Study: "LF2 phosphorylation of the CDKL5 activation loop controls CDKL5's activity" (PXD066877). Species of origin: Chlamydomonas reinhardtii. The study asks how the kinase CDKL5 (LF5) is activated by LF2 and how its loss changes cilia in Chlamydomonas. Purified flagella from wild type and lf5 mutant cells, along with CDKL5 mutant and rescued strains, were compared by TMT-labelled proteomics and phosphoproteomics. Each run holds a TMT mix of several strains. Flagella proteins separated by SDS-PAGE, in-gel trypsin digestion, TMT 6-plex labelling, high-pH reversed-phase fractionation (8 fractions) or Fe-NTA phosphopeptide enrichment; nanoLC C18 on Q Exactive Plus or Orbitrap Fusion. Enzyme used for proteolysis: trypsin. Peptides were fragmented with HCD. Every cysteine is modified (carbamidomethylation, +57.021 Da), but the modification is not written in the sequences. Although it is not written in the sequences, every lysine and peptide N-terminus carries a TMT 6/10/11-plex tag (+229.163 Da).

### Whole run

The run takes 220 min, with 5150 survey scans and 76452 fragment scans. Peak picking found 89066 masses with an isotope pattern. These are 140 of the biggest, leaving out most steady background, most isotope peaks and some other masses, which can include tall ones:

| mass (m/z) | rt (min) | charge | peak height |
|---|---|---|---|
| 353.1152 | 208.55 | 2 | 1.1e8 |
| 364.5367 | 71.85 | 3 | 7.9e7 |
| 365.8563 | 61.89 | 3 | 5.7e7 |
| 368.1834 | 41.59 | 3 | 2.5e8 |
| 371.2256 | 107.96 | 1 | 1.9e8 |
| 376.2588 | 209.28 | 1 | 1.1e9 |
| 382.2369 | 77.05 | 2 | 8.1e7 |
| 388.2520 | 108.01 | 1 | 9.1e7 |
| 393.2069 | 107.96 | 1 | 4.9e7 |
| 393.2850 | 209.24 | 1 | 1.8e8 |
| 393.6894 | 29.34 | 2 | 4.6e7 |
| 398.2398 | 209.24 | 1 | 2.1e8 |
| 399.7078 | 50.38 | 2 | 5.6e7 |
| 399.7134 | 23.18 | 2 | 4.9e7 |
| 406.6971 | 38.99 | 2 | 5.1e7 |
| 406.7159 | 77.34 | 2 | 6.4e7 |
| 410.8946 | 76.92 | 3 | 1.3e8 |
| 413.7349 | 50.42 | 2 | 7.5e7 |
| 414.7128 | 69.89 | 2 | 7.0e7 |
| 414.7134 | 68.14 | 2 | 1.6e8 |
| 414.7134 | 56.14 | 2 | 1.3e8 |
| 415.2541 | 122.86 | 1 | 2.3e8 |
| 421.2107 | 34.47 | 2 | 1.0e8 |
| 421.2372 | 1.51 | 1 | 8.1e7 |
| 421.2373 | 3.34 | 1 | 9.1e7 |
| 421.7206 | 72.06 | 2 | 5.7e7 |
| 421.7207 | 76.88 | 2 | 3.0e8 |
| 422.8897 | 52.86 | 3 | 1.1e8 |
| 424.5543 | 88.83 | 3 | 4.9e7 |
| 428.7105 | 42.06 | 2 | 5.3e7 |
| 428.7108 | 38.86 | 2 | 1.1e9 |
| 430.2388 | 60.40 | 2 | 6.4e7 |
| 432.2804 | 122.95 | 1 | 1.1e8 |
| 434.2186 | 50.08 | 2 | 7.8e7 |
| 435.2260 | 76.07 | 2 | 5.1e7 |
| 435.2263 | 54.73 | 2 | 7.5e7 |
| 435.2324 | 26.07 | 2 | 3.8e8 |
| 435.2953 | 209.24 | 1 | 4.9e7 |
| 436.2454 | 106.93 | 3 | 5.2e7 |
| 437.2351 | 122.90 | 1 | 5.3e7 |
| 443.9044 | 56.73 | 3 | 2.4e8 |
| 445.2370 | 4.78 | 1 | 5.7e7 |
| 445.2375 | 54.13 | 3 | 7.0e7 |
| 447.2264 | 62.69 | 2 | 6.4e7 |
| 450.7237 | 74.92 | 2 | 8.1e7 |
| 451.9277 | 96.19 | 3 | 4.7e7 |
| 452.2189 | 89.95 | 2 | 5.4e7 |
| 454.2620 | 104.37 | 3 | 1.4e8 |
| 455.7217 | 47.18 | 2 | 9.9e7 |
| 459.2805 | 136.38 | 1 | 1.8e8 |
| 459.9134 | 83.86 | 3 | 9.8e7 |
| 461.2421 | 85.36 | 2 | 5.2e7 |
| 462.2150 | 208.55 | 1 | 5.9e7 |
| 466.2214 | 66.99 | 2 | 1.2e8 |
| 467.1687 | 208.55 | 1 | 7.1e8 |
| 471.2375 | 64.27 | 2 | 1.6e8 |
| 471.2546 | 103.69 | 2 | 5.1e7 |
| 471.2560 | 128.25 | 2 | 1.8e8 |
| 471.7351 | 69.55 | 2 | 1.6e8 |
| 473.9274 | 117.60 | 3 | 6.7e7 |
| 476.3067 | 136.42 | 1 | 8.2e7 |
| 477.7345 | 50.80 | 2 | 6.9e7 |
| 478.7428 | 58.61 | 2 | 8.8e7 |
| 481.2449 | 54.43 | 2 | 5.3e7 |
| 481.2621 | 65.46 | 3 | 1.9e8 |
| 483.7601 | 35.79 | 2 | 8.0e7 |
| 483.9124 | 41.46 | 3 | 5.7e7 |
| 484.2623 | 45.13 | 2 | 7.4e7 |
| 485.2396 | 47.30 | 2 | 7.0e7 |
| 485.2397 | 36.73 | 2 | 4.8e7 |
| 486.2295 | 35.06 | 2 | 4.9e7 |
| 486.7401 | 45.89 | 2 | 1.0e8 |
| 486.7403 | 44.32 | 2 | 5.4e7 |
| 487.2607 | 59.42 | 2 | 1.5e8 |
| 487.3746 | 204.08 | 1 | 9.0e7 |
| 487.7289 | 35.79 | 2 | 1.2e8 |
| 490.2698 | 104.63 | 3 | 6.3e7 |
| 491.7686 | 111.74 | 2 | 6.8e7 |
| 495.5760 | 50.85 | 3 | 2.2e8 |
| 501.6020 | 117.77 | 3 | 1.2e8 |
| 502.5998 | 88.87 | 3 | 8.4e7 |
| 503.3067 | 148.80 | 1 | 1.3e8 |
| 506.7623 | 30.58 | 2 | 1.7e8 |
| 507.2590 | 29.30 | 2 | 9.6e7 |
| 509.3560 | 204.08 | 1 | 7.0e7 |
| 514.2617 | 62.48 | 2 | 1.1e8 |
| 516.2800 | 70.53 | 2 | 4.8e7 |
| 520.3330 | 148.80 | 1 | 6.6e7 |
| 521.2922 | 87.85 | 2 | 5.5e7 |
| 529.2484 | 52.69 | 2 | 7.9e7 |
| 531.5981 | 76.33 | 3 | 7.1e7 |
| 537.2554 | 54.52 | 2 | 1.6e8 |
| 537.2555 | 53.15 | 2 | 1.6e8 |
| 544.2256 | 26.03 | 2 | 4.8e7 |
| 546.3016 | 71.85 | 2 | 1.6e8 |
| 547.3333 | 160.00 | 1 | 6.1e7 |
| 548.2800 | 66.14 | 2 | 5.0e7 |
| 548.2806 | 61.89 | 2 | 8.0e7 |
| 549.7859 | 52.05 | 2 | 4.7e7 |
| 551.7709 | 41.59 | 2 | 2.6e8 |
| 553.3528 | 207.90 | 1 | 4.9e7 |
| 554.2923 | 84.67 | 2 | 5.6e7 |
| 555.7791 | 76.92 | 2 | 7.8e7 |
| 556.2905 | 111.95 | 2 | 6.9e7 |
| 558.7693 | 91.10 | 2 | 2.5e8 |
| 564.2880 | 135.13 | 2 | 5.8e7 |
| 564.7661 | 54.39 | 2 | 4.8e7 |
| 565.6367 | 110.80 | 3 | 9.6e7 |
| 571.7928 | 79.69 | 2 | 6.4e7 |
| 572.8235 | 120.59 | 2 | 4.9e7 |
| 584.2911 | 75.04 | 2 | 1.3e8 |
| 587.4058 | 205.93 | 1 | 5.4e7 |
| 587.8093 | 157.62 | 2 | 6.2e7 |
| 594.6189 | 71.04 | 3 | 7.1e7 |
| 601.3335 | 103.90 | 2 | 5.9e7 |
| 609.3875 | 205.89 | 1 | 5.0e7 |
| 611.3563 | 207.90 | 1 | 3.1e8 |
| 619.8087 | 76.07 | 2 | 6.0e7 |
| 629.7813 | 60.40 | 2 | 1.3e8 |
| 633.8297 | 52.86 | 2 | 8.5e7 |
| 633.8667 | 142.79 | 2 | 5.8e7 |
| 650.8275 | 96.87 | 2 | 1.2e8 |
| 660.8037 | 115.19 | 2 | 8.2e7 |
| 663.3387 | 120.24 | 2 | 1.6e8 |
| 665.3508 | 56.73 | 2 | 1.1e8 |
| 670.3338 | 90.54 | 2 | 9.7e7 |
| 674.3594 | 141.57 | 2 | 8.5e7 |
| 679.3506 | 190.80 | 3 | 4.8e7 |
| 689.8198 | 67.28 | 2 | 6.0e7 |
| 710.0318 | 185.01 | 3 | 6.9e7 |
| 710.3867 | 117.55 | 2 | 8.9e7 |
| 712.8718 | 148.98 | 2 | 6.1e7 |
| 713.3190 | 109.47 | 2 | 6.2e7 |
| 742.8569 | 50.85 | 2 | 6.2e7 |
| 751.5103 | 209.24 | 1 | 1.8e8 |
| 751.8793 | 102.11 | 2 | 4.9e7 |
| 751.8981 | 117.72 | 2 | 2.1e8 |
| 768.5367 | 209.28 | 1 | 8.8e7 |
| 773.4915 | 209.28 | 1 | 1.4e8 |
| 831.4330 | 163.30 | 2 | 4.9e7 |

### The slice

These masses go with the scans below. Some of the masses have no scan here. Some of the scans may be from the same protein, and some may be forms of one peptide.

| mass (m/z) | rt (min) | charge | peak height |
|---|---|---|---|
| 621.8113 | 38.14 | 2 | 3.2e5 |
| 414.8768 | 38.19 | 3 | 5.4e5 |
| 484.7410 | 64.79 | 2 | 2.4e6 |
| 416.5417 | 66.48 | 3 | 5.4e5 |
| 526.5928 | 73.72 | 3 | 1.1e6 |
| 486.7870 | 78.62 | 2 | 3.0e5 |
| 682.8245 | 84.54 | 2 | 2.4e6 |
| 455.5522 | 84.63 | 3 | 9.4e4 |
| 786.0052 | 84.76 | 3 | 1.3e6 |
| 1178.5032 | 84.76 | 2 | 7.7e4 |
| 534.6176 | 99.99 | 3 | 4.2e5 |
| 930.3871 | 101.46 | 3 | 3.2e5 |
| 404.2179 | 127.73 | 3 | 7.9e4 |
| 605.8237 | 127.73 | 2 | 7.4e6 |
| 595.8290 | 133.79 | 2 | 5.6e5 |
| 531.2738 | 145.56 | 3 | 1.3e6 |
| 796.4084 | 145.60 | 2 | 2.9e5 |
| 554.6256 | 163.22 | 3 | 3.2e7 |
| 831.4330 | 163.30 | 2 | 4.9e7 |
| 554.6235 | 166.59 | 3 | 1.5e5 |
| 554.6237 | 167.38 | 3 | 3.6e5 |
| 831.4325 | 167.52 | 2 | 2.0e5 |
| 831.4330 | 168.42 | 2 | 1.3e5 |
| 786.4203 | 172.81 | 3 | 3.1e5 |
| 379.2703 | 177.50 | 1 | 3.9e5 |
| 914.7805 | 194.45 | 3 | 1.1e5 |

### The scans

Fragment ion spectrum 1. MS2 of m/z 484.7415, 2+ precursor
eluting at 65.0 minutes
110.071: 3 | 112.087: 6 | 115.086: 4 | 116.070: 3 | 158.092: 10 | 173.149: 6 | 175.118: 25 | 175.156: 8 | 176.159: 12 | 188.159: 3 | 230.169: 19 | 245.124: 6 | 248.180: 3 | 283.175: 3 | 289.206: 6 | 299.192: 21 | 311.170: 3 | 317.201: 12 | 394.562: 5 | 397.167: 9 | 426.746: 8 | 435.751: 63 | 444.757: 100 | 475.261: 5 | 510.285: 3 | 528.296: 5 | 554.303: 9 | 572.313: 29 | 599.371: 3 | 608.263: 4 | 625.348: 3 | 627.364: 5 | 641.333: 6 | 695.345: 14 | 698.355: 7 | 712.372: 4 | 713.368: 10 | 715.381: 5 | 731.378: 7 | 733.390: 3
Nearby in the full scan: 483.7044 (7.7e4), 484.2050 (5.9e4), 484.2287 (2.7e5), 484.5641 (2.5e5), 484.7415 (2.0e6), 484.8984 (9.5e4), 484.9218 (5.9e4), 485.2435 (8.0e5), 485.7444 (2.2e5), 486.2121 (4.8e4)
Best candidate: S[Phospho]PGGVSR (0.99)
Source protein: Uncharacterized protein (CHLRE_05g244500v5, A0A2K3DS90)
Fragment matches:
mz,ion
175.118,y1
475.261,y5
572.313,y6
397.167,b1
608.263,b4
158.092,y1-NH3
245.124,y2-NH3
554.303,y6-H2O
510.285,b4-H3PO4
435.751,precursor-H3PO4++
311.170,int. PGGV
112.087,imm(R-NH3)
230.169,intact tag

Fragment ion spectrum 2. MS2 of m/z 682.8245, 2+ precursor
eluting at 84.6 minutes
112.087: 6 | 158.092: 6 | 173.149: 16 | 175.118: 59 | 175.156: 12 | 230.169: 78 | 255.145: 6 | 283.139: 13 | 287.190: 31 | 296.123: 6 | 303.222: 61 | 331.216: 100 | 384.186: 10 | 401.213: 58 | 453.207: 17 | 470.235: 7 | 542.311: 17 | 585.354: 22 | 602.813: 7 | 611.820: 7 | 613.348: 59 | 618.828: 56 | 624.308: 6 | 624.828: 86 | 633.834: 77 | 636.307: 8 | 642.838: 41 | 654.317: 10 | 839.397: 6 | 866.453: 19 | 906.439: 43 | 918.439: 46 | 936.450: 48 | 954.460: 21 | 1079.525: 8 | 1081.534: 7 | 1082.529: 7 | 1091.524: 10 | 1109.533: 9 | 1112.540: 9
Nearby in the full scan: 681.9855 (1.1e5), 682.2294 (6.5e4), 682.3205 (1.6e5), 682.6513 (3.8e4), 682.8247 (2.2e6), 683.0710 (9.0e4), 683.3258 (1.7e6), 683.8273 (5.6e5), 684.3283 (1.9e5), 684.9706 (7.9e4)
Best candidate: TPGGAPSS[Phospho]PER (0.95)
Source protein: Uncharacterized protein (CHLRE_05g244500v5, A0A2K3DS90)
Fragment matches:
mz,ion
175.118,y1
401.213,y3
331.216,b1
542.311,b4
613.348,b5
158.092,y1-NH3
384.186,y3-NH3
470.235,y4-H3PO4
654.317,y6-H3PO4
839.397,y9-H3PO4
936.450,y10-H3PO4
866.453,b8-H3PO4
303.222,a1
585.354,a5
633.834,precursor-H3PO4++
283.139,int. PGGA
112.087,imm(R-NH3)
230.169,intact tag

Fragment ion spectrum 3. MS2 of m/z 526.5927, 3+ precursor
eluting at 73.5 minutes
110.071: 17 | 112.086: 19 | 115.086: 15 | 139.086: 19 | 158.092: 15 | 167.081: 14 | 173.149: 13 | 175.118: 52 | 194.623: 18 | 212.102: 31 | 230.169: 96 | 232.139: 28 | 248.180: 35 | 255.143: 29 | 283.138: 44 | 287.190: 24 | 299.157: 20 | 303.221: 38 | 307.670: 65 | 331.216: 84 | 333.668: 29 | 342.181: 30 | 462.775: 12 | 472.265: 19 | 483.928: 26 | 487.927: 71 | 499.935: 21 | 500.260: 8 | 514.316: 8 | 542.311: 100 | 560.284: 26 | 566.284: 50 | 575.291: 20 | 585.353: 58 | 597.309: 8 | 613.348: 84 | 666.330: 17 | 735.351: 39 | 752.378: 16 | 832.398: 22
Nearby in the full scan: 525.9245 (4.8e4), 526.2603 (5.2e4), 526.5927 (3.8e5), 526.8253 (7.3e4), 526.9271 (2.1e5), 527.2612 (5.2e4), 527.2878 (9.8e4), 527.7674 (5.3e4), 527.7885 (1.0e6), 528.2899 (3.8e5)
Against scan 2, this peptide measures about 213.12 Da heavier. The peaks in common include that scan's b1, b4, b5 and y1.
Best candidate: TPGGAPSS[Phospho]PERGR (0.95)
Source protein: Uncharacterized protein (CHLRE_05g244500v5, A0A2K3DS90)
Fragment matches:
mz,ion
175.118,y1
232.139,y2
194.623,y3++
307.670,y5++
331.216,b1
542.311,b4
613.348,b5
158.092,y1-NH3
500.260,y4-NH3
597.309,y5-NH3
299.157,y5-NH3++
342.181,y6-H3PO4++
575.291,y12-H3PO4++
303.221,a1
514.316,a4
585.353,a5
212.102,int. PGG
283.138,int. PGGA
112.086,imm(R-NH3)
230.169,intact tag

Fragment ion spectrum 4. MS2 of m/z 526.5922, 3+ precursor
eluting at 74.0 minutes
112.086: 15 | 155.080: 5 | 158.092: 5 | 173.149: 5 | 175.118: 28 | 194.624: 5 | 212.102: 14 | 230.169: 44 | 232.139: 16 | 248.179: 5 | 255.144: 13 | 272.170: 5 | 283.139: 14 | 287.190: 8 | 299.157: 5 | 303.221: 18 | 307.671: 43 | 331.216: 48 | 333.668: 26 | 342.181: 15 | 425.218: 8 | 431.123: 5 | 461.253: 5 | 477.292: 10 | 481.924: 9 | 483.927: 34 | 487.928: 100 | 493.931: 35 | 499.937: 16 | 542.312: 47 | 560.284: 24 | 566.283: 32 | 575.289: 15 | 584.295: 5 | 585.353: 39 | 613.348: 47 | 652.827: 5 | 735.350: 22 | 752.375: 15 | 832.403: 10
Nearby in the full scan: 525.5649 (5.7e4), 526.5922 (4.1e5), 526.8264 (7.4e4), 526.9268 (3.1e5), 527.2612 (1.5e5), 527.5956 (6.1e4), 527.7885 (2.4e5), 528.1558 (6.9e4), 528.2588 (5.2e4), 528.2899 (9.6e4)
The same precursor as scan 3. The peaks in common include that scan's b1, b4, b5, y1, y2, y3++ and y5++.
Best candidate: TPGGAPSS[Phospho]PERGR (0.95)
Source protein: Uncharacterized protein (CHLRE_05g244500v5, A0A2K3DS90)
Fragment matches:
mz,ion
175.118,y1
232.139,y2
194.624,y3++
307.671,y5++
331.216,b1
542.312,b4
613.348,b5
158.092,y1-NH3
299.157,y5-NH3++
342.181,y6-H3PO4++
575.289,y12-H3PO4++
303.221,a1
585.353,a5
493.931,precursor-H3PO4+++
155.080,int. PG
212.102,int. PGG
283.139,int. PGGA
112.086,imm(R-NH3)
230.169,intact tag

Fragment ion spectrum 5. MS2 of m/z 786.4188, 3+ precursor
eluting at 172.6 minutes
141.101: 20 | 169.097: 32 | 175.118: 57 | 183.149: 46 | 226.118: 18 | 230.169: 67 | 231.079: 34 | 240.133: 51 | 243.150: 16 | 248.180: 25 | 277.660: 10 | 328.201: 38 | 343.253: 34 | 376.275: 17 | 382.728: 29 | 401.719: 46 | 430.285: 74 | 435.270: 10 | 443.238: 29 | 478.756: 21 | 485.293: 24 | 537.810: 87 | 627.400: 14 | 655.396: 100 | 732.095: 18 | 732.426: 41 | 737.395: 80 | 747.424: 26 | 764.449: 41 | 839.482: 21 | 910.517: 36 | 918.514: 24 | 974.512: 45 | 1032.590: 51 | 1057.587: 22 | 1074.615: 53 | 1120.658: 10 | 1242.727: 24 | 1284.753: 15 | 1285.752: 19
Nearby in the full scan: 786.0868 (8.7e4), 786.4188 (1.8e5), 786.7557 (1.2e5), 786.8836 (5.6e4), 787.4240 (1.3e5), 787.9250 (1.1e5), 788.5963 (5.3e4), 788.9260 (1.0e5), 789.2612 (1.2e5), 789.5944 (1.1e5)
Best candidate: ISPQM[Oxidation]TAPLPAAAPLS[Phospho]PGRR picked at isotope +1 (0.90)
Source protein: Uncharacterized protein (CHLRE_05g244500v5, A0A2K3DS90)
Fragment matches:
mz,ion
175.118,y1
485.293,y4
243.150,y4++
343.253,b1
430.285,b2
655.396,b4
974.512,b7
277.660,y5-H3PO4++
764.449,y7-H3PO4
382.728,y7-H3PO4++
1074.615,y11-H3PO4
537.810,y11-H3PO4++
1284.753,y13-H3PO4
839.482,b6-CH4SO
910.517,b7-CH4SO
1120.658,b9-CH4SO
627.400,a4
141.101,int. AP-CO
169.097,int. AP
226.118,int. PQ
240.133,int. PAA
230.169,intact tag
1285.752,y13-H3PO4 M+1

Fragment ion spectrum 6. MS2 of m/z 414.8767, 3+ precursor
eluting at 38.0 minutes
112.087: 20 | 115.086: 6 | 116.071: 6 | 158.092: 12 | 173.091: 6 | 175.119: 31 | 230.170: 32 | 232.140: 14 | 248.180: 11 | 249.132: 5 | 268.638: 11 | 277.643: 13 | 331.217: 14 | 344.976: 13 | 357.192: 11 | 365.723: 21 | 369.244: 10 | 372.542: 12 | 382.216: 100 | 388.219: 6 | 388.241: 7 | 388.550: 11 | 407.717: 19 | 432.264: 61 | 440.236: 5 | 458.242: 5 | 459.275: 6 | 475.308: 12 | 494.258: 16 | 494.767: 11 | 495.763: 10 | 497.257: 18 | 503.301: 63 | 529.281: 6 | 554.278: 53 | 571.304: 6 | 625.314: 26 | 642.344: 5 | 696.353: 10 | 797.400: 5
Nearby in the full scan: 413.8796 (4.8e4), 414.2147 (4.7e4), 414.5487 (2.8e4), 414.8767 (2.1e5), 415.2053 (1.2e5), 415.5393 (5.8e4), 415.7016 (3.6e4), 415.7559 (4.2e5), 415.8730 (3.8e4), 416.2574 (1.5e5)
Best candidate: TTAAGGS[Phospho]RGR (0.99)
Source protein: Uncharacterized protein (CHLRE_05g244500v5, A0A2K3DS90)
Fragment matches:
mz,ion
175.119,y1
232.140,y2
388.241,y3
331.217,b1
432.264,b2
503.301,b3
158.092,y1-NH3
571.304,y6-H3PO4
642.344,y7-H3PO4
357.192,y8-H3PO4++
407.717,y9-H3PO4++
475.308,a3
382.216,precursor-H3PO4+++
173.091,int. TA
112.087,imm(R-NH3)
230.170,intact tag

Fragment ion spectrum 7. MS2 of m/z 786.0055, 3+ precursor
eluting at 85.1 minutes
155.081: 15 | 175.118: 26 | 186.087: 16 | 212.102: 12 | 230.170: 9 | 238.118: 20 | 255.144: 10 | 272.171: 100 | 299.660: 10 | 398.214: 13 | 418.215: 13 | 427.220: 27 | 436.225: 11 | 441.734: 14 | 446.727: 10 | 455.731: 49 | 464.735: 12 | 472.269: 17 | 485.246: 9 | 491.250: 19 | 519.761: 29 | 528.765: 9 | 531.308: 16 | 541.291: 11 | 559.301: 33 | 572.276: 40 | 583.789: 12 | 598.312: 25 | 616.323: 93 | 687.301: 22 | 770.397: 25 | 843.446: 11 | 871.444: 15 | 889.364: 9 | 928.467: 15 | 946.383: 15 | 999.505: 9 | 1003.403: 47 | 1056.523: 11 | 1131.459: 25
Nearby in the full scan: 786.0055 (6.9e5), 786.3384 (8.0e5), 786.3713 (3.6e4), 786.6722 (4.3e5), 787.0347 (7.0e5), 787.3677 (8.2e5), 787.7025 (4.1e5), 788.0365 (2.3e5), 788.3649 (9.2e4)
Best candidate: AGGGSGPGTGAGAGAGGSDDSSGS[Phospho]PR (0.95)
Source protein: Uncharacterized protein (CHLRE_05g244500v5, A0A2K3DS90)
Fragment matches:
mz,ion
175.118,y1
272.171,y2
472.269,b4
559.301,b5
616.323,b6
770.397,b8
871.444,b9
928.467,b10
999.505,b11
1056.523,b12
255.144,y2-NH3
398.214,y4-H3PO4
485.246,y5-H3PO4
572.276,y6-H3PO4
687.301,y7-H3PO4
889.364,y9-H3PO4
946.383,y10-H3PO4
1003.403,y11-H3PO4
1131.459,y13-H3PO4
541.291,b5-H2O
598.312,b6-H2O
531.308,a5
843.446,a9
155.081,int. GP
186.087,int. GAG
212.102,int. GPG
230.170,intact tag

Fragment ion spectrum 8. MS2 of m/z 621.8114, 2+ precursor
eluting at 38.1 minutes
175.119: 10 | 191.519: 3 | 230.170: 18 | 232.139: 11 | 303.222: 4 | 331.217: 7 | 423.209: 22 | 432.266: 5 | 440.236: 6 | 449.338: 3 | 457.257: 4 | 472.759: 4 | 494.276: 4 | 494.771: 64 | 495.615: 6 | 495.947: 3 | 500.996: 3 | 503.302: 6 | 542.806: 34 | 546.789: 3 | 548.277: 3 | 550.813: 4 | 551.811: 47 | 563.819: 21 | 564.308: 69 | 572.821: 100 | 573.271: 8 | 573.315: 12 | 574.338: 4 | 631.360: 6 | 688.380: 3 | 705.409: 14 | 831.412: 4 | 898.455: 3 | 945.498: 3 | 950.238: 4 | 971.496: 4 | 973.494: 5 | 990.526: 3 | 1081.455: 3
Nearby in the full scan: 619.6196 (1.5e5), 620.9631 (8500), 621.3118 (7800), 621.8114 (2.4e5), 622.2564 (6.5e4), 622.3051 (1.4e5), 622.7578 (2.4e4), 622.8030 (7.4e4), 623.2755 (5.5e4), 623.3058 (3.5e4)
Same neutral mass as scan 6, in a different charge state and at about the same time. The peaks in common include scan 6's b1, b2, b3, y1 and y2.
Best candidate: TTAAGGS[Phospho]RGR (0.99)
Source protein: Uncharacterized protein (CHLRE_05g244500v5, A0A2K3DS90)
Fragment matches:
mz,ion
175.119,y1
232.139,y2
331.217,b1
432.266,b2
503.302,b3
574.338,b4
631.360,b5
688.380,b6
457.257,y4-H3PO4
303.222,a1
572.821,precursor-H3PO4++
230.170,intact tag

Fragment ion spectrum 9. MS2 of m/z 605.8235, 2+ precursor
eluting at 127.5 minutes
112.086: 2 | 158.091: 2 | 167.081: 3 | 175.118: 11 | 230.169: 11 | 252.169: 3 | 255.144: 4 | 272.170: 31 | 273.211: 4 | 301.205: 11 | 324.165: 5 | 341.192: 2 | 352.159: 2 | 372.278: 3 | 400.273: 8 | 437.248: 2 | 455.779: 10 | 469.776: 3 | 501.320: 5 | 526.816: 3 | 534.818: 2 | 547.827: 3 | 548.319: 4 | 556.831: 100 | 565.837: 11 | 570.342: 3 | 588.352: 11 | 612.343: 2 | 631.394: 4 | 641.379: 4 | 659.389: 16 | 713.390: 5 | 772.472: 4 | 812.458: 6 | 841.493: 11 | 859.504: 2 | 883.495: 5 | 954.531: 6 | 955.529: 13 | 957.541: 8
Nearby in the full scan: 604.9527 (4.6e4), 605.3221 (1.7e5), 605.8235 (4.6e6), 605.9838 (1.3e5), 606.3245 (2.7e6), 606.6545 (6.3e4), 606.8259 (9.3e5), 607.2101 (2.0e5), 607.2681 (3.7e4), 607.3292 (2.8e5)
Best candidate: AVTSALS[Phospho]PR (0.99)
Source protein: Uncharacterized protein (CHLRE_05g244500v5, A0A2K3DS90)
Fragment matches:
mz,ion
175.118,y1
272.170,y2
301.205,b1
400.273,b2
501.320,b3
588.352,b4
659.389,b5
772.472,b6
158.091,y1-NH3
255.144,y2-NH3
341.192,y3-H3PO4
612.343,y6-H3PO4
713.390,y7-H3PO4
812.458,y8-H3PO4
570.342,b4-H2O
641.379,b5-H2O
841.493,b7-H3PO4
273.211,a1
372.278,a2
631.394,a5
556.831,precursor-H3PO4++
112.086,imm(R-NH3)
230.169,intact tag

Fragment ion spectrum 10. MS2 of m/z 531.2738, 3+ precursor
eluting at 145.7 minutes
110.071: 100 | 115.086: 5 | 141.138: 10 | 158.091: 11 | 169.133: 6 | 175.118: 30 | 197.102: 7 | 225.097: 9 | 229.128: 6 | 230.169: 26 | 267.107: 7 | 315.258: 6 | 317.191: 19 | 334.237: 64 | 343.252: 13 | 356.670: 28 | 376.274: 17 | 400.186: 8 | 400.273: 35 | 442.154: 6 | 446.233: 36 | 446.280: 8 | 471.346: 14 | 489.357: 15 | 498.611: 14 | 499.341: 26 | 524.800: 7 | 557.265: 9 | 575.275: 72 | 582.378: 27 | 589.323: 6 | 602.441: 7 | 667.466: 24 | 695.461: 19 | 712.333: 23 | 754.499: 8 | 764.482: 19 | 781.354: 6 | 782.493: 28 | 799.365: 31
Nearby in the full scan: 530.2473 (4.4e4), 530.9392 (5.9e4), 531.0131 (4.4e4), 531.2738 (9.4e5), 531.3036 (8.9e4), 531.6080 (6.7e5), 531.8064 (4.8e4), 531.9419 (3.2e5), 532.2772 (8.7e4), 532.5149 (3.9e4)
Best candidate: LGVT[Phospho]LSHEEAAR (0.99)
Source protein: Dynein regulatory complex protein 11 (DRC11, A8IHT2)
Fragment matches:
mz,ion
175.118,y1
317.191,y3
446.233,y4
575.275,y5
712.333,y6
356.670,y6++
799.365,y7
400.186,y7++
343.252,b1
400.273,b2
499.341,b3
158.091,y1-NH3
229.128,y2-NH3
557.265,y5-H2O
781.354,y7-H2O
582.378,b4-H3PO4
695.461,b5-H3PO4
782.493,b6-H3PO4
524.800,b8-H3PO4++
589.323,b9-H3PO4++
315.258,a1
471.346,a3
498.611,precursor-H3PO4+++
197.102,int. SH-CO
225.097,int. SH
267.107,int. HE
110.071,imm(H)
230.169,intact tag

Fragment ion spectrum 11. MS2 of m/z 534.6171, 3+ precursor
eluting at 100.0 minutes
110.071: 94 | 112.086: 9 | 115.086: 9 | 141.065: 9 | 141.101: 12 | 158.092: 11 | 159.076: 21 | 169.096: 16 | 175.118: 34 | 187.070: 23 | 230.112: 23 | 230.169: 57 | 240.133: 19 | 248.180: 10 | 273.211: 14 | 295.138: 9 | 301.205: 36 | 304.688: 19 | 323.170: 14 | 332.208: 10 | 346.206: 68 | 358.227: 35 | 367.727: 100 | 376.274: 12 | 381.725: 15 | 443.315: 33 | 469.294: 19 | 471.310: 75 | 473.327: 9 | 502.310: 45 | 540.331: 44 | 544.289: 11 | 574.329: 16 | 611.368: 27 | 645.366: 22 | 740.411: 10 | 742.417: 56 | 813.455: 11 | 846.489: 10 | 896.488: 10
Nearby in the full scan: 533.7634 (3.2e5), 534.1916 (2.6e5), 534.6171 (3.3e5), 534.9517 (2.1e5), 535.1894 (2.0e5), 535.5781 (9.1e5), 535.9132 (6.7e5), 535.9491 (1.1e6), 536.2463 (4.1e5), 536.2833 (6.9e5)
Best candidate: AGLHT[Phospho]APAATVQR (0.99)
Source protein: Uncharacterized protein (CHLRE_05g244500v5, A0A2K3DS90)
Fragment matches:
mz,ion
175.118,y1
574.329,y5
645.366,y6
742.417,y7
813.455,y8
301.205,b1
358.227,b2
471.310,b3
304.688,b4++
158.092,y1-NH3
896.488,y9-H3PO4
346.206,b5-H3PO4++
381.725,b6-H3PO4++
273.211,a1
443.315,a3
141.101,int. AP-CO
169.096,int. AP
240.133,int. APA
110.071,imm(H)
112.086,imm(R-NH3)
230.169,intact tag

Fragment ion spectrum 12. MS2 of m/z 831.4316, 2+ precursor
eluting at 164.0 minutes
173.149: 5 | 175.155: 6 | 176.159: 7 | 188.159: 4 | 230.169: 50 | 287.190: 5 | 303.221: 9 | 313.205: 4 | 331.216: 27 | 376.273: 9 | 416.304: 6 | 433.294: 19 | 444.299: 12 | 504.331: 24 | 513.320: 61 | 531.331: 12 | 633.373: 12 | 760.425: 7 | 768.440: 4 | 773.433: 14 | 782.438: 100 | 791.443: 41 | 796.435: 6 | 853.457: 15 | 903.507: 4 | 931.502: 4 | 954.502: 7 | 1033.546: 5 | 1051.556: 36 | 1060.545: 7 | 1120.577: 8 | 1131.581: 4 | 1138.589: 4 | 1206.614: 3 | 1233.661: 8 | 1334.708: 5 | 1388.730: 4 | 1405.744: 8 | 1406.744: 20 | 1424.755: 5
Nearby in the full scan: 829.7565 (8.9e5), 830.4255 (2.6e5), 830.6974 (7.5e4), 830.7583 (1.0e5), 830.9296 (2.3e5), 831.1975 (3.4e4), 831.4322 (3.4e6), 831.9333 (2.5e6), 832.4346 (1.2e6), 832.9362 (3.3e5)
Best candidate: TLS[Phospho]PTGYEAGK (0.99)
Source protein: Intraflagellar transport protein 46 (IFT46, A2T2X4)
Fragment matches:
mz,ion
376.273,y1
433.294,y2
504.331,y3
633.373,y4
796.435,y5
853.457,y6
954.502,y7
1051.556,y8
331.216,b1
444.299,b2
1033.546,y8-H2O
1120.577,y9-H3PO4
1233.661,y10-H3PO4
513.320,b3-H3PO4
768.440,b6-H3PO4
931.502,b7-H3PO4
1060.545,b8-H3PO4
1131.581,b9-H3PO4
303.221,a1
416.304,a2
782.438,precursor-H3PO4++
230.169,intact tag

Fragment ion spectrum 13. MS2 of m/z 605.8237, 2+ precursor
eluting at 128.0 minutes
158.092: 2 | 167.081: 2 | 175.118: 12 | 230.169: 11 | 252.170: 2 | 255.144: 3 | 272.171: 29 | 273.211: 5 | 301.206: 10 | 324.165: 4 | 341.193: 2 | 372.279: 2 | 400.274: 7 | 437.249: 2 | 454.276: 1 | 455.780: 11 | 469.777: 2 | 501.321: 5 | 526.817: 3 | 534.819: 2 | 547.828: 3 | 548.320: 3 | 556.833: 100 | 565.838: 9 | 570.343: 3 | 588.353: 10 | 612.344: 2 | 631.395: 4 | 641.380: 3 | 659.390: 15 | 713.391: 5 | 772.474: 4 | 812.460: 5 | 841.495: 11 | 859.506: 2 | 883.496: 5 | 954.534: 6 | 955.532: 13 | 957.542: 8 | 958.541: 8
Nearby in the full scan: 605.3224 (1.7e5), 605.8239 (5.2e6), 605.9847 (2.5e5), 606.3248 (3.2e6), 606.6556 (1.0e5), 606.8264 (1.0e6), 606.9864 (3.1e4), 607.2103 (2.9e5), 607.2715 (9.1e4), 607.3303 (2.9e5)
The same precursor as scan 9. Recurring here: scan 9's b1, b2, b3, b4, b5, b6, y1 and y2.
Best candidate: AVTSALS[Phospho]PR (0.99)
Source protein: Uncharacterized protein (CHLRE_05g244500v5, A0A2K3DS90)
Fragment matches:
mz,ion
175.118,y1
272.171,y2
301.206,b1
400.274,b2
501.321,b3
588.353,b4
659.390,b5
772.474,b6
158.092,y1-NH3
255.144,y2-NH3
341.193,y3-H3PO4
454.276,y4-H3PO4
612.344,y6-H3PO4
713.391,y7-H3PO4
812.460,y8-H3PO4
570.343,b4-H2O
641.380,b5-H2O
841.495,b7-H3PO4
273.211,a1
372.279,a2
631.395,a5
556.833,precursor-H3PO4++
230.169,intact tag

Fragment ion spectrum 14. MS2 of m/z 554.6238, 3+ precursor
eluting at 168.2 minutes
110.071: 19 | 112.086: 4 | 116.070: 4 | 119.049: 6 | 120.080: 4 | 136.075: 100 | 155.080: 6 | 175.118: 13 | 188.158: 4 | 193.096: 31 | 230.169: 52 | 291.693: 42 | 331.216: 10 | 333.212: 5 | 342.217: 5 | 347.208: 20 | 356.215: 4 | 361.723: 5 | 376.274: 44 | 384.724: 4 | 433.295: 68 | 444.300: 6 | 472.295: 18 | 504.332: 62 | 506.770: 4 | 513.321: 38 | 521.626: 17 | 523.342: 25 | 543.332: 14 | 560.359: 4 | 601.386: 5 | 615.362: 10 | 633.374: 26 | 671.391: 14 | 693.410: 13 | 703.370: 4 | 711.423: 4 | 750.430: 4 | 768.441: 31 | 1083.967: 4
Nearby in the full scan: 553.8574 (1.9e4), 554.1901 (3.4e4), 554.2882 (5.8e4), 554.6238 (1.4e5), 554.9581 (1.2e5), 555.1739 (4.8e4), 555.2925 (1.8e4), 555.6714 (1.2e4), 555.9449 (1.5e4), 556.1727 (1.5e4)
The same neutral mass as scan 12, at another charge, but 4 min later. Recurring here: that scan's b1, b2, y1, y2, y3 and y4.
Best candidate: TLS[Phospho]PTGYEAGK (0.98)
Source protein: Intraflagellar transport protein 46 (IFT46, A2T2X4)
Fragment matches:
mz,ion
376.274,y1
433.295,y2
504.332,y3
633.374,y4
331.216,b1
444.300,b2
615.362,y4-H2O
513.321,b3-H3PO4
711.423,b5-H3PO4
768.441,b6-H3PO4
136.075,imm(Y)
230.169,intact tag

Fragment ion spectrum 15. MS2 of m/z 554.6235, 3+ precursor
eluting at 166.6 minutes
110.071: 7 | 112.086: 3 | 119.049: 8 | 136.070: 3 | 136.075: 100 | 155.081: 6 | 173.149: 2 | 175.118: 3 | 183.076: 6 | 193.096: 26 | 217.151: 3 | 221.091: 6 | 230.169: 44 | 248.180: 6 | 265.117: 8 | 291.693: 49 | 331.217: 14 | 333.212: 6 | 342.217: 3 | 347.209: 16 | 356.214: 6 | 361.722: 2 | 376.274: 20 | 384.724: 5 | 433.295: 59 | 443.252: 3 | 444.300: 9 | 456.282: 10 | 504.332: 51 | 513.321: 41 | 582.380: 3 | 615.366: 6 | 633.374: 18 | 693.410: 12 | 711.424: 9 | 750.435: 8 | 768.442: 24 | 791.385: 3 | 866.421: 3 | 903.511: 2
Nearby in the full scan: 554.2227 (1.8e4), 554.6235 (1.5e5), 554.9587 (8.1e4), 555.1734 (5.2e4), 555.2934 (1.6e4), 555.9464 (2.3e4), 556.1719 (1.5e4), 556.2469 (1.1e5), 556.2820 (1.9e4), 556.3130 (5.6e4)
The same neutral mass as scan 12, in a different charge state, but 3 min later. The peaks in common include scan 12's b1, b2, y1, y2, y3 and y4.
Best candidate: TLS[Phospho]PTGYEAGK (0.99)
Source protein: Intraflagellar transport protein 46 (IFT46, A2T2X4)
Fragment matches:
mz,ion
376.274,y1
433.295,y2
217.151,y2++
504.332,y3
633.374,y4
331.217,b1
444.300,b2
866.421,b6
615.366,y4-H2O
513.321,b3-H3PO4
711.424,b5-H3PO4
791.385,b5-H2O
768.442,b6-H3PO4
193.096,int. GY-CO
221.091,int. GY
136.075,imm(Y)
230.169,intact tag

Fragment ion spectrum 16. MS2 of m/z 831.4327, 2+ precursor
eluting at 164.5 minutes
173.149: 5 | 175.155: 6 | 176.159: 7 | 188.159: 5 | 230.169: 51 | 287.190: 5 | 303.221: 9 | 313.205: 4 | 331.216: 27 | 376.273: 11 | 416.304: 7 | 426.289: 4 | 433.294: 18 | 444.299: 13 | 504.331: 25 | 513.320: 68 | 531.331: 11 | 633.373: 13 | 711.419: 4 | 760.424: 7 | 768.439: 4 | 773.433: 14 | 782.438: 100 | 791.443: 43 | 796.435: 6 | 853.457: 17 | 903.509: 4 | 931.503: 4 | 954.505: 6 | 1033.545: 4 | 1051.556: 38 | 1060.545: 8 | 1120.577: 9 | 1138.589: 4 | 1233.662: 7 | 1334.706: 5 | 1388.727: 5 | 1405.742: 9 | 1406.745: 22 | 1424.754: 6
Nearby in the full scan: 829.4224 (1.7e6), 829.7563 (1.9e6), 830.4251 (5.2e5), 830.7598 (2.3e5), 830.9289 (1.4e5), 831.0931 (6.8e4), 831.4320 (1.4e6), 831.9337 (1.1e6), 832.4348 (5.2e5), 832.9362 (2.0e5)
The same neutral mass as scan 14, at another charge, but 4 min earlier. The peaks in common include scan 14's b1, b2, y1, y2, y3 and y4.
Best candidate: TLS[Phospho]PTGYEAGK (0.99)
Source protein: Intraflagellar transport protein 46 (IFT46, A2T2X4)
Fragment matches:
mz,ion
376.273,y1
433.294,y2
504.331,y3
633.373,y4
796.435,y5
853.457,y6
954.505,y7
1051.556,y8
331.216,b1
444.299,b2
1033.545,y8-H2O
1120.577,y9-H3PO4
1233.662,y10-H3PO4
426.289,b2-H2O
513.320,b3-H3PO4
711.419,b5-H3PO4
768.439,b6-H3PO4
931.503,b7-H3PO4
1060.545,b8-H3PO4
303.221,a1
416.304,a2
782.438,precursor-H3PO4++
230.169,intact tag

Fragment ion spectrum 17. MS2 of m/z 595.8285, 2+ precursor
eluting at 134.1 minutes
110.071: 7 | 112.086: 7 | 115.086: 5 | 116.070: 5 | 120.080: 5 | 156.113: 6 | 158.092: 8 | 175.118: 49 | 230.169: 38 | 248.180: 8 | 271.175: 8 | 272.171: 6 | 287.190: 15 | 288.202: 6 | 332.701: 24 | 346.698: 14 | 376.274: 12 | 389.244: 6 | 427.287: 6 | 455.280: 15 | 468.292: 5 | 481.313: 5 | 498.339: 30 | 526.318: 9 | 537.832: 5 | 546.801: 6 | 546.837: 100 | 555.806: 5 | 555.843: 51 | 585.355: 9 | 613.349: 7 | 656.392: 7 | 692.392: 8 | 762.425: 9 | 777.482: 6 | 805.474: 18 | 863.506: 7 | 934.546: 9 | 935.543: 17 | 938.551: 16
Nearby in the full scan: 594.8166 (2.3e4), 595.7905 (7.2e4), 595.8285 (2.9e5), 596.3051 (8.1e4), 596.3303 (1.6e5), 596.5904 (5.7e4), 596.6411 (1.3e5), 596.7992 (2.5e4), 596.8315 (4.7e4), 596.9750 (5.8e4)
Best candidate: GPAAS[Phospho]PIIR (0.98)
Source protein: Dynein regulatory complex protein 11 (DRC11, A8IHT2)
Fragment matches:
mz,ion
175.118,y1
288.202,y2
498.339,y4
287.190,b1
455.280,b3
526.318,b4
158.092,y1-NH3
271.175,y2-NH3
481.313,y4-NH3
692.392,b6-H3PO4
805.474,b7-H3PO4
427.287,a3
546.837,precursor-H3PO4++
112.086,imm(R-NH3)
230.169,intact tag

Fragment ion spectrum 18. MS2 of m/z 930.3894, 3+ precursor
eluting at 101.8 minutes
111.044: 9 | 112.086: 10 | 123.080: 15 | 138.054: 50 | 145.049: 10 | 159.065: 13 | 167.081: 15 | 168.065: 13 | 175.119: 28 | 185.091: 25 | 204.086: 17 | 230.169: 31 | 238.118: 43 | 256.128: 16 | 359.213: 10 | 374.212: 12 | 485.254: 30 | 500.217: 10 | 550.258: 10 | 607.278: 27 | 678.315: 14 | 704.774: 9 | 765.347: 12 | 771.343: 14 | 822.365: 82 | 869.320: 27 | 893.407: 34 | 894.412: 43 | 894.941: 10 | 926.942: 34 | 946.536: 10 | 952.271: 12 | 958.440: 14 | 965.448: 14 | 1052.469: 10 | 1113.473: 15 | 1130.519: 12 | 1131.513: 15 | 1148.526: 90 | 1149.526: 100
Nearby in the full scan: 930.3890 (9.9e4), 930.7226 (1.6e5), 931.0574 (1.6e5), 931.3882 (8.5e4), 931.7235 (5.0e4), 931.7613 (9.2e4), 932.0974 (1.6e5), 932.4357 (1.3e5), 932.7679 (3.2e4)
Best candidate: EGS[Phospho]GGGDGGGGGGVDSEPSAAGSAGSSGSGR (0.90)
Source protein: Uncharacterized protein (CHLRE_05g244500v5, A0A2K3DS90)
Fragment matches:
mz,ion
175.119,y1
550.258,y6
607.278,y7
678.315,y8
765.347,y9
822.365,y10
893.407,y11
1148.526,y14
359.213,b1
869.320,b7
1130.519,y14-H2O
485.254,b3-H3PO4
771.343,b7-H3PO4
1113.473,b13-H3PO4
167.081,int. PS-H2O
185.091,int. PS
238.118,int. PSA-H2O
256.128,int. PSA
112.086,imm(R-NH3)
230.169,intact tag
1131.513,y14-H2O M+1
1149.526,y14 M+1

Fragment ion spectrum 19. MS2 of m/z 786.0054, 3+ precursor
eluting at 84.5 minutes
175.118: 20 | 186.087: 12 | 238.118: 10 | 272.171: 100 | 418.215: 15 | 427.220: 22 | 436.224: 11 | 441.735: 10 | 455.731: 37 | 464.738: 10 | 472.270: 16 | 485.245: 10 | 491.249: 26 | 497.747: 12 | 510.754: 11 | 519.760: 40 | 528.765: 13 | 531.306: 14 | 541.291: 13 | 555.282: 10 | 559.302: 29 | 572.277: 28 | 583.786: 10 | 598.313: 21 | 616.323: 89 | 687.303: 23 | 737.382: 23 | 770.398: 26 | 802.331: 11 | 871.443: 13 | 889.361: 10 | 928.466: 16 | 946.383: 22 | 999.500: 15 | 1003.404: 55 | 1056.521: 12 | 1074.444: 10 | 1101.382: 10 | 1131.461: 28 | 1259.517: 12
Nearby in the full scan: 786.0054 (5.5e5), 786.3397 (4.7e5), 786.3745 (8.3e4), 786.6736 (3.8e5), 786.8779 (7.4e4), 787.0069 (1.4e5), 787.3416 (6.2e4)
Same precursor as scan 7. The peaks in common include scan 7's b6, b8, b9, b10, b11, b12, y1 and y2.
Best candidate: AGGGSGPGTGAGAGAGGSDDSSGS[Phospho]PR (0.80) / AGGGSGPGTGAGAGAGGSDDSS[Phospho]GSPR (0.15)
The doubt is over which residue is modified.
Source protein: Uncharacterized protein (CHLRE_05g244500v5, A0A2K3DS90)
Fragment matches (first sequence):
mz,ion
175.118,y1
272.171,y2
1101.382,y11
472.270,b4
559.302,b5
616.323,b6
770.398,b8
871.443,b9
928.466,b10
999.500,b11
1056.521,b12
485.245,y5-H3PO4
572.277,y6-H3PO4
687.303,y7-H3PO4
802.331,y8-H3PO4
889.361,y9-H3PO4
946.383,y10-H3PO4
1003.404,y11-H3PO4
1074.444,y12-H3PO4
1131.461,y13-H3PO4
1259.517,y15-H3PO4
541.291,b5-H2O
598.313,b6-H2O
531.306,a5
186.087,int. GAG

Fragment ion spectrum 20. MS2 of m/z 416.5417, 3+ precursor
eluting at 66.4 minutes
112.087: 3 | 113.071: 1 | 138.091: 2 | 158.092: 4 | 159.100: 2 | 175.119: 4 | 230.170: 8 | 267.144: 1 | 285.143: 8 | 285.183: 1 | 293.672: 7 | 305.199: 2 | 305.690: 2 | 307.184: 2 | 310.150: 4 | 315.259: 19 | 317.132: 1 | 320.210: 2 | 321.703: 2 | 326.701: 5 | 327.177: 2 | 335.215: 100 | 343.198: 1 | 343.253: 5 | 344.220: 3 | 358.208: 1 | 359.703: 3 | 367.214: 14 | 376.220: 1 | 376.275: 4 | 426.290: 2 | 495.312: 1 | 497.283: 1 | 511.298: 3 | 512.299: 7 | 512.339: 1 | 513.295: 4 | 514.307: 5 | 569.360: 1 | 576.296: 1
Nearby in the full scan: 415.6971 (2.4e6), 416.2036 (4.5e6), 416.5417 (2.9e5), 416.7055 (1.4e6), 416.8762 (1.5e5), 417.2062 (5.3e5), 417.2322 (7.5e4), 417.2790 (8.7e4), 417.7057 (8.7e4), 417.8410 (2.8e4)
Best candidate: QGSIS[Phospho]GPHR (0.75) / QGS[Phospho]ISGPHR (0.15)
The doubt is over which residue is modified.
Source protein: Uncharacterized protein (CHLRE_05g244500v5, A0A2K3DS90)
Fragment matches (first sequence):
mz,ion
175.119,y1
317.132,y5++
158.092,y1-NH3
112.087,imm(R-NH3)
230.170,intact tag

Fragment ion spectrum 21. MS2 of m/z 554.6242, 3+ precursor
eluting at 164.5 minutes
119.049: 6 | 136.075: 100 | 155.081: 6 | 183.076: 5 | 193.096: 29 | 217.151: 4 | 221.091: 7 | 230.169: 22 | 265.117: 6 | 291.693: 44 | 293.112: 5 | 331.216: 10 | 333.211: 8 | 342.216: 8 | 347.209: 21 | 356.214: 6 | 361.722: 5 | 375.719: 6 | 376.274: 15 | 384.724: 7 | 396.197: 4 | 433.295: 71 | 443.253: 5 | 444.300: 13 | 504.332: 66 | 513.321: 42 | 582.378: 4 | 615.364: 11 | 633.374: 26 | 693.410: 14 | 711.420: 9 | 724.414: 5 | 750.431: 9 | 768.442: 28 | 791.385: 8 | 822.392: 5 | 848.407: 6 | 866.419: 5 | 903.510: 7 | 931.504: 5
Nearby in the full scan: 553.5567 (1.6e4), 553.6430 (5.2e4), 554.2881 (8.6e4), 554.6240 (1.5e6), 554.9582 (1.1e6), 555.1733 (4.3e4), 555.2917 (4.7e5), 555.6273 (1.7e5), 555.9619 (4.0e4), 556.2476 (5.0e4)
Same neutral mass as scan 16, at another charge and at about the same time. The peaks in common include that scan's b1, b2, y1, y2, y3 and y4.
Best candidate: TLS[Phospho]PTGYEAGK (0.99)
Source protein: Intraflagellar transport protein 46 (IFT46, A2T2X4)
Fragment matches:
mz,ion
376.274,y1
433.295,y2
217.151,y2++
504.332,y3
633.374,y4
331.216,b1
444.300,b2
866.419,b6
615.364,y4-H2O
513.321,b3-H3PO4
711.420,b5-H3PO4
791.385,b5-H2O
768.442,b6-H3PO4
848.407,b6-H2O
931.504,b7-H3PO4
193.096,int. GY-CO
221.091,int. GY
265.117,int. YE-CO
293.112,int. YE
136.075,imm(Y)
230.169,intact tag

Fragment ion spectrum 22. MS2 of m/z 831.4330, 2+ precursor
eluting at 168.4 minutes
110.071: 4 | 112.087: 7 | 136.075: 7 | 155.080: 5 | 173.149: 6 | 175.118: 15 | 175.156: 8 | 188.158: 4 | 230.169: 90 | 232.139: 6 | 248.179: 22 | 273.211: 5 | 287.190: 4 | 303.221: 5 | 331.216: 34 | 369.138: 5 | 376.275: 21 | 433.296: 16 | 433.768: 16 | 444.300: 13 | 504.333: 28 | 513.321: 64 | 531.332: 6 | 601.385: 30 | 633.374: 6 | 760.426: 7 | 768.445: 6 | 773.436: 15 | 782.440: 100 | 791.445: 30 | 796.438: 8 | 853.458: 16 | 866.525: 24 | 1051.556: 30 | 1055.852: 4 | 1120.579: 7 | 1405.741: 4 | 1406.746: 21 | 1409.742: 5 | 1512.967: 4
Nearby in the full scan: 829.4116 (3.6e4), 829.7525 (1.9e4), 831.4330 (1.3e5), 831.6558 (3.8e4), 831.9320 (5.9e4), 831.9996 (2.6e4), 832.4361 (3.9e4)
The same precursor as scan 16, but 4 min later. Shared peaks include scan 16's b2, y1, y2, y3, y4, y5, y6 and y8.
Best candidate: TLS[Phospho]PTGYEAGK (0.95)
Source protein: Intraflagellar transport protein 46 (IFT46, A2T2X4)
Fragment matches:
mz,ion
376.275,y1
433.296,y2
504.333,y3
633.374,y4
796.438,y5
853.458,y6
1051.556,y8
331.216,b1
444.300,b2
1120.579,y9-H3PO4
513.321,b3-H3PO4
768.445,b6-H3PO4
303.221,a1
782.440,precursor-H3PO4++
136.075,imm(Y)
230.169,intact tag

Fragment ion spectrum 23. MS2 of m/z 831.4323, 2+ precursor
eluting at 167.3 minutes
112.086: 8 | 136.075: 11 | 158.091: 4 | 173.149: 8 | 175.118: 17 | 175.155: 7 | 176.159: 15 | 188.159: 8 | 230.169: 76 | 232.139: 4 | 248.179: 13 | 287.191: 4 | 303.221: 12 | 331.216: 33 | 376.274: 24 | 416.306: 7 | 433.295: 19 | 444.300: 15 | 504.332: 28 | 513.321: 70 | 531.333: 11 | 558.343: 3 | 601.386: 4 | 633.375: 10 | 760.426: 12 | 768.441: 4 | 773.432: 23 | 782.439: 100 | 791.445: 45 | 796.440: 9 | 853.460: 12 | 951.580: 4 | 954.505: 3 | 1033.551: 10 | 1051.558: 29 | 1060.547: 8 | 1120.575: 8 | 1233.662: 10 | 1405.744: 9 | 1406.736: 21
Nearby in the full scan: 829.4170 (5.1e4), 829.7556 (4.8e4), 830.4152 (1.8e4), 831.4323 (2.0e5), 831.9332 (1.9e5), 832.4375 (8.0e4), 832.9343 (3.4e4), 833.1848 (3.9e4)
The same neutral mass as scan 14, at another charge. Shared peaks include that scan's b1, b2, y1, y2, y3 and y4.
Best candidate: TLS[Phospho]PTGYEAGK (0.98)
Source protein: Intraflagellar transport protein 46 (IFT46, A2T2X4)
Fragment matches:
mz,ion
376.274,y1
433.295,y2
504.332,y3
633.375,y4
796.440,y5
853.460,y6
954.505,y7
1051.558,y8
331.216,b1
444.300,b2
1033.551,y8-H2O
1120.575,y9-H3PO4
1233.662,y10-H3PO4
513.321,b3-H3PO4
768.441,b6-H3PO4
1060.547,b8-H3PO4
303.221,a1
416.306,a2
782.439,precursor-H3PO4++
136.075,imm(Y)
230.169,intact tag

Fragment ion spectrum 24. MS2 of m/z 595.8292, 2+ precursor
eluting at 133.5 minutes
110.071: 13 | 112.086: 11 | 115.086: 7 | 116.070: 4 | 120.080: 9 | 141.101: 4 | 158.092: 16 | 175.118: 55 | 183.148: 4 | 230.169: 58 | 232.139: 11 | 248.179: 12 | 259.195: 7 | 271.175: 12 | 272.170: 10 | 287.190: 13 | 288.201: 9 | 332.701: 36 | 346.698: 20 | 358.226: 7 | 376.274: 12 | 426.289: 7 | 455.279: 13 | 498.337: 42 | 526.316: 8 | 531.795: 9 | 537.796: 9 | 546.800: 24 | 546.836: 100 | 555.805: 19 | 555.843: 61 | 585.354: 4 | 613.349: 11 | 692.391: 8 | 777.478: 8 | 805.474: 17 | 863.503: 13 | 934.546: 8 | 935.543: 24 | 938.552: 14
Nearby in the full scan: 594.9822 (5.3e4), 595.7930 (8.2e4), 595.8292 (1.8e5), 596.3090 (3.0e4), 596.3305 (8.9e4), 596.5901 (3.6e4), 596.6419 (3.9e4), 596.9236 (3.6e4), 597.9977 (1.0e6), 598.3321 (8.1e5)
Same precursor as scan 17. Shared peaks include that scan's b1, b3, b4, y1, y2 and y4.
Best candidate: GPAAS[Phospho]PIIR (0.98)
Source protein: Dynein regulatory complex protein 11 (DRC11, A8IHT2)
Fragment matches:
mz,ion
175.118,y1
288.201,y2
498.337,y4
287.190,b1
455.279,b3
526.316,b4
158.092,y1-NH3
271.175,y2-NH3
692.391,b6-H3PO4
805.474,b7-H3PO4
259.195,a1
546.836,precursor-H3PO4++
112.086,imm(R-NH3)
230.169,intact tag

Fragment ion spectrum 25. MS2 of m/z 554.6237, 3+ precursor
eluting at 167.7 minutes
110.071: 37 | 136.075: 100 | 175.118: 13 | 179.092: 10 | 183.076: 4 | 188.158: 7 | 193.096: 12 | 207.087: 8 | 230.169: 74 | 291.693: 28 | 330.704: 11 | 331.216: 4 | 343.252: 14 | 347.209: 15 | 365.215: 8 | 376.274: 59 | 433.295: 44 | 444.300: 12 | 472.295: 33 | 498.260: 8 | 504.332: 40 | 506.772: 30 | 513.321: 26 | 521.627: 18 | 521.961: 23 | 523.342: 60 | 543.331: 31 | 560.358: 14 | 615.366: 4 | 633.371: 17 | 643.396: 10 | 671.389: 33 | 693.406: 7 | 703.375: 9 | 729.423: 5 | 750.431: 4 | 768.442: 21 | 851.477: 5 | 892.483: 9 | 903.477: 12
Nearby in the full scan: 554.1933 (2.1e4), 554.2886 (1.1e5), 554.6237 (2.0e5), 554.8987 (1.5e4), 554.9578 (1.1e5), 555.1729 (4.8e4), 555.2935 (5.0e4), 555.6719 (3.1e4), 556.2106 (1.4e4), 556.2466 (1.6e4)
The same precursor as scan 14. Recurring here: that scan's b1, b2, y1, y2, y3 and y4.
Best candidate: TLS[Phospho]PTGYEAGK (0.90) / LEAQYS[Phospho]HFK picked at isotope +1 (0.05)
Source protein: Intraflagellar transport protein 46 (IFT46, A2T2X4)
Fragment matches (first sequence):
mz,ion
376.274,y1
433.295,y2
504.332,y3
633.371,y4
331.216,b1
444.300,b2
615.366,y4-H2O
513.321,b3-H3PO4
768.442,b6-H3PO4
521.961,precursor-H3PO4+++
136.075,imm(Y)
230.169,intact tag

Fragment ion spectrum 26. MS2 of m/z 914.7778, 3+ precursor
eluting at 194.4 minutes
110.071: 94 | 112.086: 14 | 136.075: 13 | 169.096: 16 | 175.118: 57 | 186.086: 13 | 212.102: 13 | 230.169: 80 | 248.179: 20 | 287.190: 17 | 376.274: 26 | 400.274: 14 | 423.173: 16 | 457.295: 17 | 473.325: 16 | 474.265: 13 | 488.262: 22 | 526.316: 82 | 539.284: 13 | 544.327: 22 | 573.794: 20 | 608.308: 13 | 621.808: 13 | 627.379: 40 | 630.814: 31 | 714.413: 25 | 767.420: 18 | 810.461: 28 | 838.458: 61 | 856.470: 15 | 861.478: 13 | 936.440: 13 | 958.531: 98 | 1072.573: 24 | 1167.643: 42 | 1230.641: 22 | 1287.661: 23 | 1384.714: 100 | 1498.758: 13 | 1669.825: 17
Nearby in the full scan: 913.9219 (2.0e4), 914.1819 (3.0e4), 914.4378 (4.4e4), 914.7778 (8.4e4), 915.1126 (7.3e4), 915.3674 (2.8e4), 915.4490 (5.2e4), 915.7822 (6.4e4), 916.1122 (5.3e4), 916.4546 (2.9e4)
Best candidate: GLGSPS[Phospho]GAHGNNPGGTNPFSPLLER (0.70) / GLGS[Phospho]PSGAHGNNPGGTNPFSPLLER (0.25)
The doubt is over which residue is modified.
Source protein: Uncharacterized protein (CHLRE_05g244500v5, A0A2K3DS90)
Fragment matches (first sequence):
mz,ion
175.118,y1
627.379,y5
714.413,y6
861.478,y7
958.531,y8
1072.573,y9
1230.641,y11
1287.661,y12
1384.714,y13
1498.758,y14
1669.825,y16
287.190,b1
400.274,b2
457.295,b3
544.327,b4
936.440,b8
526.316,b4-H2O
767.420,b7-H3PO4
838.458,b8-H3PO4
488.262,b9-H3PO4++
573.794,b11-H3PO4++
630.814,b12-H3PO4++
212.102,int. NP
423.173,int. HGNN
110.071,imm(H)
112.086,imm(R-NH3)
230.169,intact tag

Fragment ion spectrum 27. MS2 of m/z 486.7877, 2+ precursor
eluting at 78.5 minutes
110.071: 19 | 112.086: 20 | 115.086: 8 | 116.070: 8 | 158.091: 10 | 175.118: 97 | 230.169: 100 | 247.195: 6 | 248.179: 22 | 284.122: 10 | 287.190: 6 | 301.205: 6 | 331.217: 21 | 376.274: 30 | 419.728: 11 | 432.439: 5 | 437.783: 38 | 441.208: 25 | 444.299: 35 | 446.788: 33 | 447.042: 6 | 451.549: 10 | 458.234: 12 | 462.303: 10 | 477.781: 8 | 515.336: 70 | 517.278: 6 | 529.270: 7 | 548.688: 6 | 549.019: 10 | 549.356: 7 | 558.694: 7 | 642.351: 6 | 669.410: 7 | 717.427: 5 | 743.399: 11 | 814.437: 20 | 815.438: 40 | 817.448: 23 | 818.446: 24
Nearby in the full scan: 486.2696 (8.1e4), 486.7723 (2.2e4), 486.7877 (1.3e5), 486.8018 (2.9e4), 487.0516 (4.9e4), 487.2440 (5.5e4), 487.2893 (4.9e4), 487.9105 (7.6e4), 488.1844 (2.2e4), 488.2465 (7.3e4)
Best candidate: TLAPGER (0.99)
Source protein: Dynein regulatory complex protein 11 (DRC11, A8IHT2)
Fragment matches:
mz,ion
175.118,y1
458.234,y4
529.270,y5
642.351,y6
331.217,b1
444.299,b2
515.336,b3
669.410,b5
158.091,y1-NH3
441.208,y4-NH3
477.781,precursor-H2O++
284.122,int. PGE
112.086,imm(R-NH3)
230.169,intact tag

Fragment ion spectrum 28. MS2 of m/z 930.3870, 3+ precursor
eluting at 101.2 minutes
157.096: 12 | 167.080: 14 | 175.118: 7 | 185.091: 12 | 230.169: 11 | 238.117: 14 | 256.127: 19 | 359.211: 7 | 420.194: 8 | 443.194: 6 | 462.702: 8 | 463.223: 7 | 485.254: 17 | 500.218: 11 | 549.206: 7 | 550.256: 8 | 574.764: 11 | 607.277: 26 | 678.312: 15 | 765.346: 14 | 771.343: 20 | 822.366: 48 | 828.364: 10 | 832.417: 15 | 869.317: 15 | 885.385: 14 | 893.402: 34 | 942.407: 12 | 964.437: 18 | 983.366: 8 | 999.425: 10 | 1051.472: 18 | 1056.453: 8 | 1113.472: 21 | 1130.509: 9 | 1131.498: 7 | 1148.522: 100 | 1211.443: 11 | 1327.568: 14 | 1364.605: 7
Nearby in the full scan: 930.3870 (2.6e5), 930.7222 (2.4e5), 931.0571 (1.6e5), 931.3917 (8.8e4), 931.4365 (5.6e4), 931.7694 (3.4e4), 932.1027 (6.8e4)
Same precursor as scan 18. The peaks in common include scan 18's y1, y6, y7, y8, y9, y10, y11 and y14.
Best candidate: EGS[Phospho]GGGDGGGGGGVDSEPSAAGSAGSSGSGR (0.99)
Source protein: Uncharacterized protein (CHLRE_05g244500v5, A0A2K3DS90)
Fragment matches:
mz,ion
175.118,y1
463.223,y5
550.256,y6
607.277,y7
678.312,y8
765.346,y9
822.366,y10
893.402,y11
964.437,y12
1051.472,y13
1148.522,y14
574.764,y14++
1364.605,y16
359.211,b1
869.317,b7
983.366,b9
1211.443,b13
1130.509,y14-H2O
1131.498,y14-NH3
485.254,b3-H3PO4
771.343,b7-H3PO4
828.364,b8-H3PO4
885.385,b9-H3PO4
942.407,b10-H3PO4
999.425,b11-H3PO4
1056.453,b12-H3PO4
1113.472,b13-H3PO4
1327.568,b15-H3PO4
157.096,int. GV
167.080,int. PS-H2O
185.091,int. PS
238.117,int. PSA-H2O
256.127,int. PSA
230.169,intact tag

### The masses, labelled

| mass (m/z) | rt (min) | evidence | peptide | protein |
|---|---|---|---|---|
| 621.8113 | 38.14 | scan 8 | TTAAGGS[Phospho]RGR | Uncharacterized protein (A0A2K3DS90) |
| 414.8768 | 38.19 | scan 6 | TTAAGGS[Phospho]RGR | Uncharacterized protein (A0A2K3DS90) |
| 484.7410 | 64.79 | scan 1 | S[Phospho]PGGVSR | Uncharacterized protein (A0A2K3DS90) |
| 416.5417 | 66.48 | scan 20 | QGSIS[Phospho]GPHR (site uncertain) | Uncharacterized protein (A0A2K3DS90) |
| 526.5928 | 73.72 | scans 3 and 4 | TPGGAPSS[Phospho]PERGR | Uncharacterized protein (A0A2K3DS90) |
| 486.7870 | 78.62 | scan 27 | TLAPGER | DRC11 |
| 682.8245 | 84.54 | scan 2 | TPGGAPSS[Phospho]PER | Uncharacterized protein (A0A2K3DS90) |
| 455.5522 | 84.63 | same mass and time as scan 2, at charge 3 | TPGGAPSS[Phospho]PER | Uncharacterized protein (A0A2K3DS90) |
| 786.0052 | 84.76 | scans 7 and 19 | AGGGSGPGTGAGAGAGGSDDSSGS[Phospho]PR | Uncharacterized protein (A0A2K3DS90) |
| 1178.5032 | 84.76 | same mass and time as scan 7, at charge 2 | AGGGSGPGTGAGAGAGGSDDSSGS[Phospho]PR | Uncharacterized protein (A0A2K3DS90) |
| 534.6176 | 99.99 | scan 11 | AGLHT[Phospho]APAATVQR | Uncharacterized protein (A0A2K3DS90) |
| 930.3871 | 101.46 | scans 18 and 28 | EGS[Phospho]GGGDGGGGGGVDSEPSAAGSAGSSGSGR | Uncharacterized protein (A0A2K3DS90) |
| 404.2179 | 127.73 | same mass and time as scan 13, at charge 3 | AVTSALS[Phospho]PR | Uncharacterized protein (A0A2K3DS90) |
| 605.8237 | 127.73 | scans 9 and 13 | AVTSALS[Phospho]PR | Uncharacterized protein (A0A2K3DS90) |
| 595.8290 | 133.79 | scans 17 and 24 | GPAAS[Phospho]PIIR | DRC11 |
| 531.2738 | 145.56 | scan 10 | LGVT[Phospho]LSHEEAAR | DRC11 |
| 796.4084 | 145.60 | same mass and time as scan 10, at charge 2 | LGVT[Phospho]LSHEEAAR | DRC11 |
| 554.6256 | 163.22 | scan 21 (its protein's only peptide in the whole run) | TLS[Phospho]PTGYEAGK | IFT46 (rests on one peptide) |
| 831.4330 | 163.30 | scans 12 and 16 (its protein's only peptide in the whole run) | TLS[Phospho]PTGYEAGK | IFT46 (rests on one peptide) |
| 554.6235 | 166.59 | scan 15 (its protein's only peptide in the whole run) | TLS[Phospho]PTGYEAGK | IFT46 (rests on one peptide) |
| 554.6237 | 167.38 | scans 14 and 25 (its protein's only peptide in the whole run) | TLS[Phospho]PTGYEAGK | IFT46 (rests on one peptide) |
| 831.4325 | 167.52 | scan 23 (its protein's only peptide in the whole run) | TLS[Phospho]PTGYEAGK | IFT46 (rests on one peptide) |
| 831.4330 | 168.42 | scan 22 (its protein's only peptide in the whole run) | TLS[Phospho]PTGYEAGK | IFT46 (rests on one peptide) |
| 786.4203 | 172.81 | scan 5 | ISPQM[Oxidation]TAPLPAAAPLS[Phospho]PGRR picked at isotope +1 | Uncharacterized protein (A0A2K3DS90) |
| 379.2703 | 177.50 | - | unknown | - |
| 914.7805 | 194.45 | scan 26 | GLGSPS[Phospho]GAHGNNPGGTNPFSPLLER (site uncertain) | Uncharacterized protein (A0A2K3DS90) |

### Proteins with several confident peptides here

- Scans 1, 2, 3, 4, 5, 6, 7, 8, 9, 11, 13, 18, 19, 20, 26 and 28: 11 peptides of Uncharacterized protein (CHLRE_05g244500v5, A0A2K3DS90). These scans cover residues 123-131, 167-191, 336-348, 669-678, 792-817, 943-973, 1003-1009, 1476-1484 and 1725-1757 of its 1785 residues.
- Scans 10, 17, 24 and 27: 3 peptides of Dynein regulatory complex protein 11 (DRC11, A8IHT2). These scans cover residues 139-147, 193-204 and 481-487 of its 555 residues.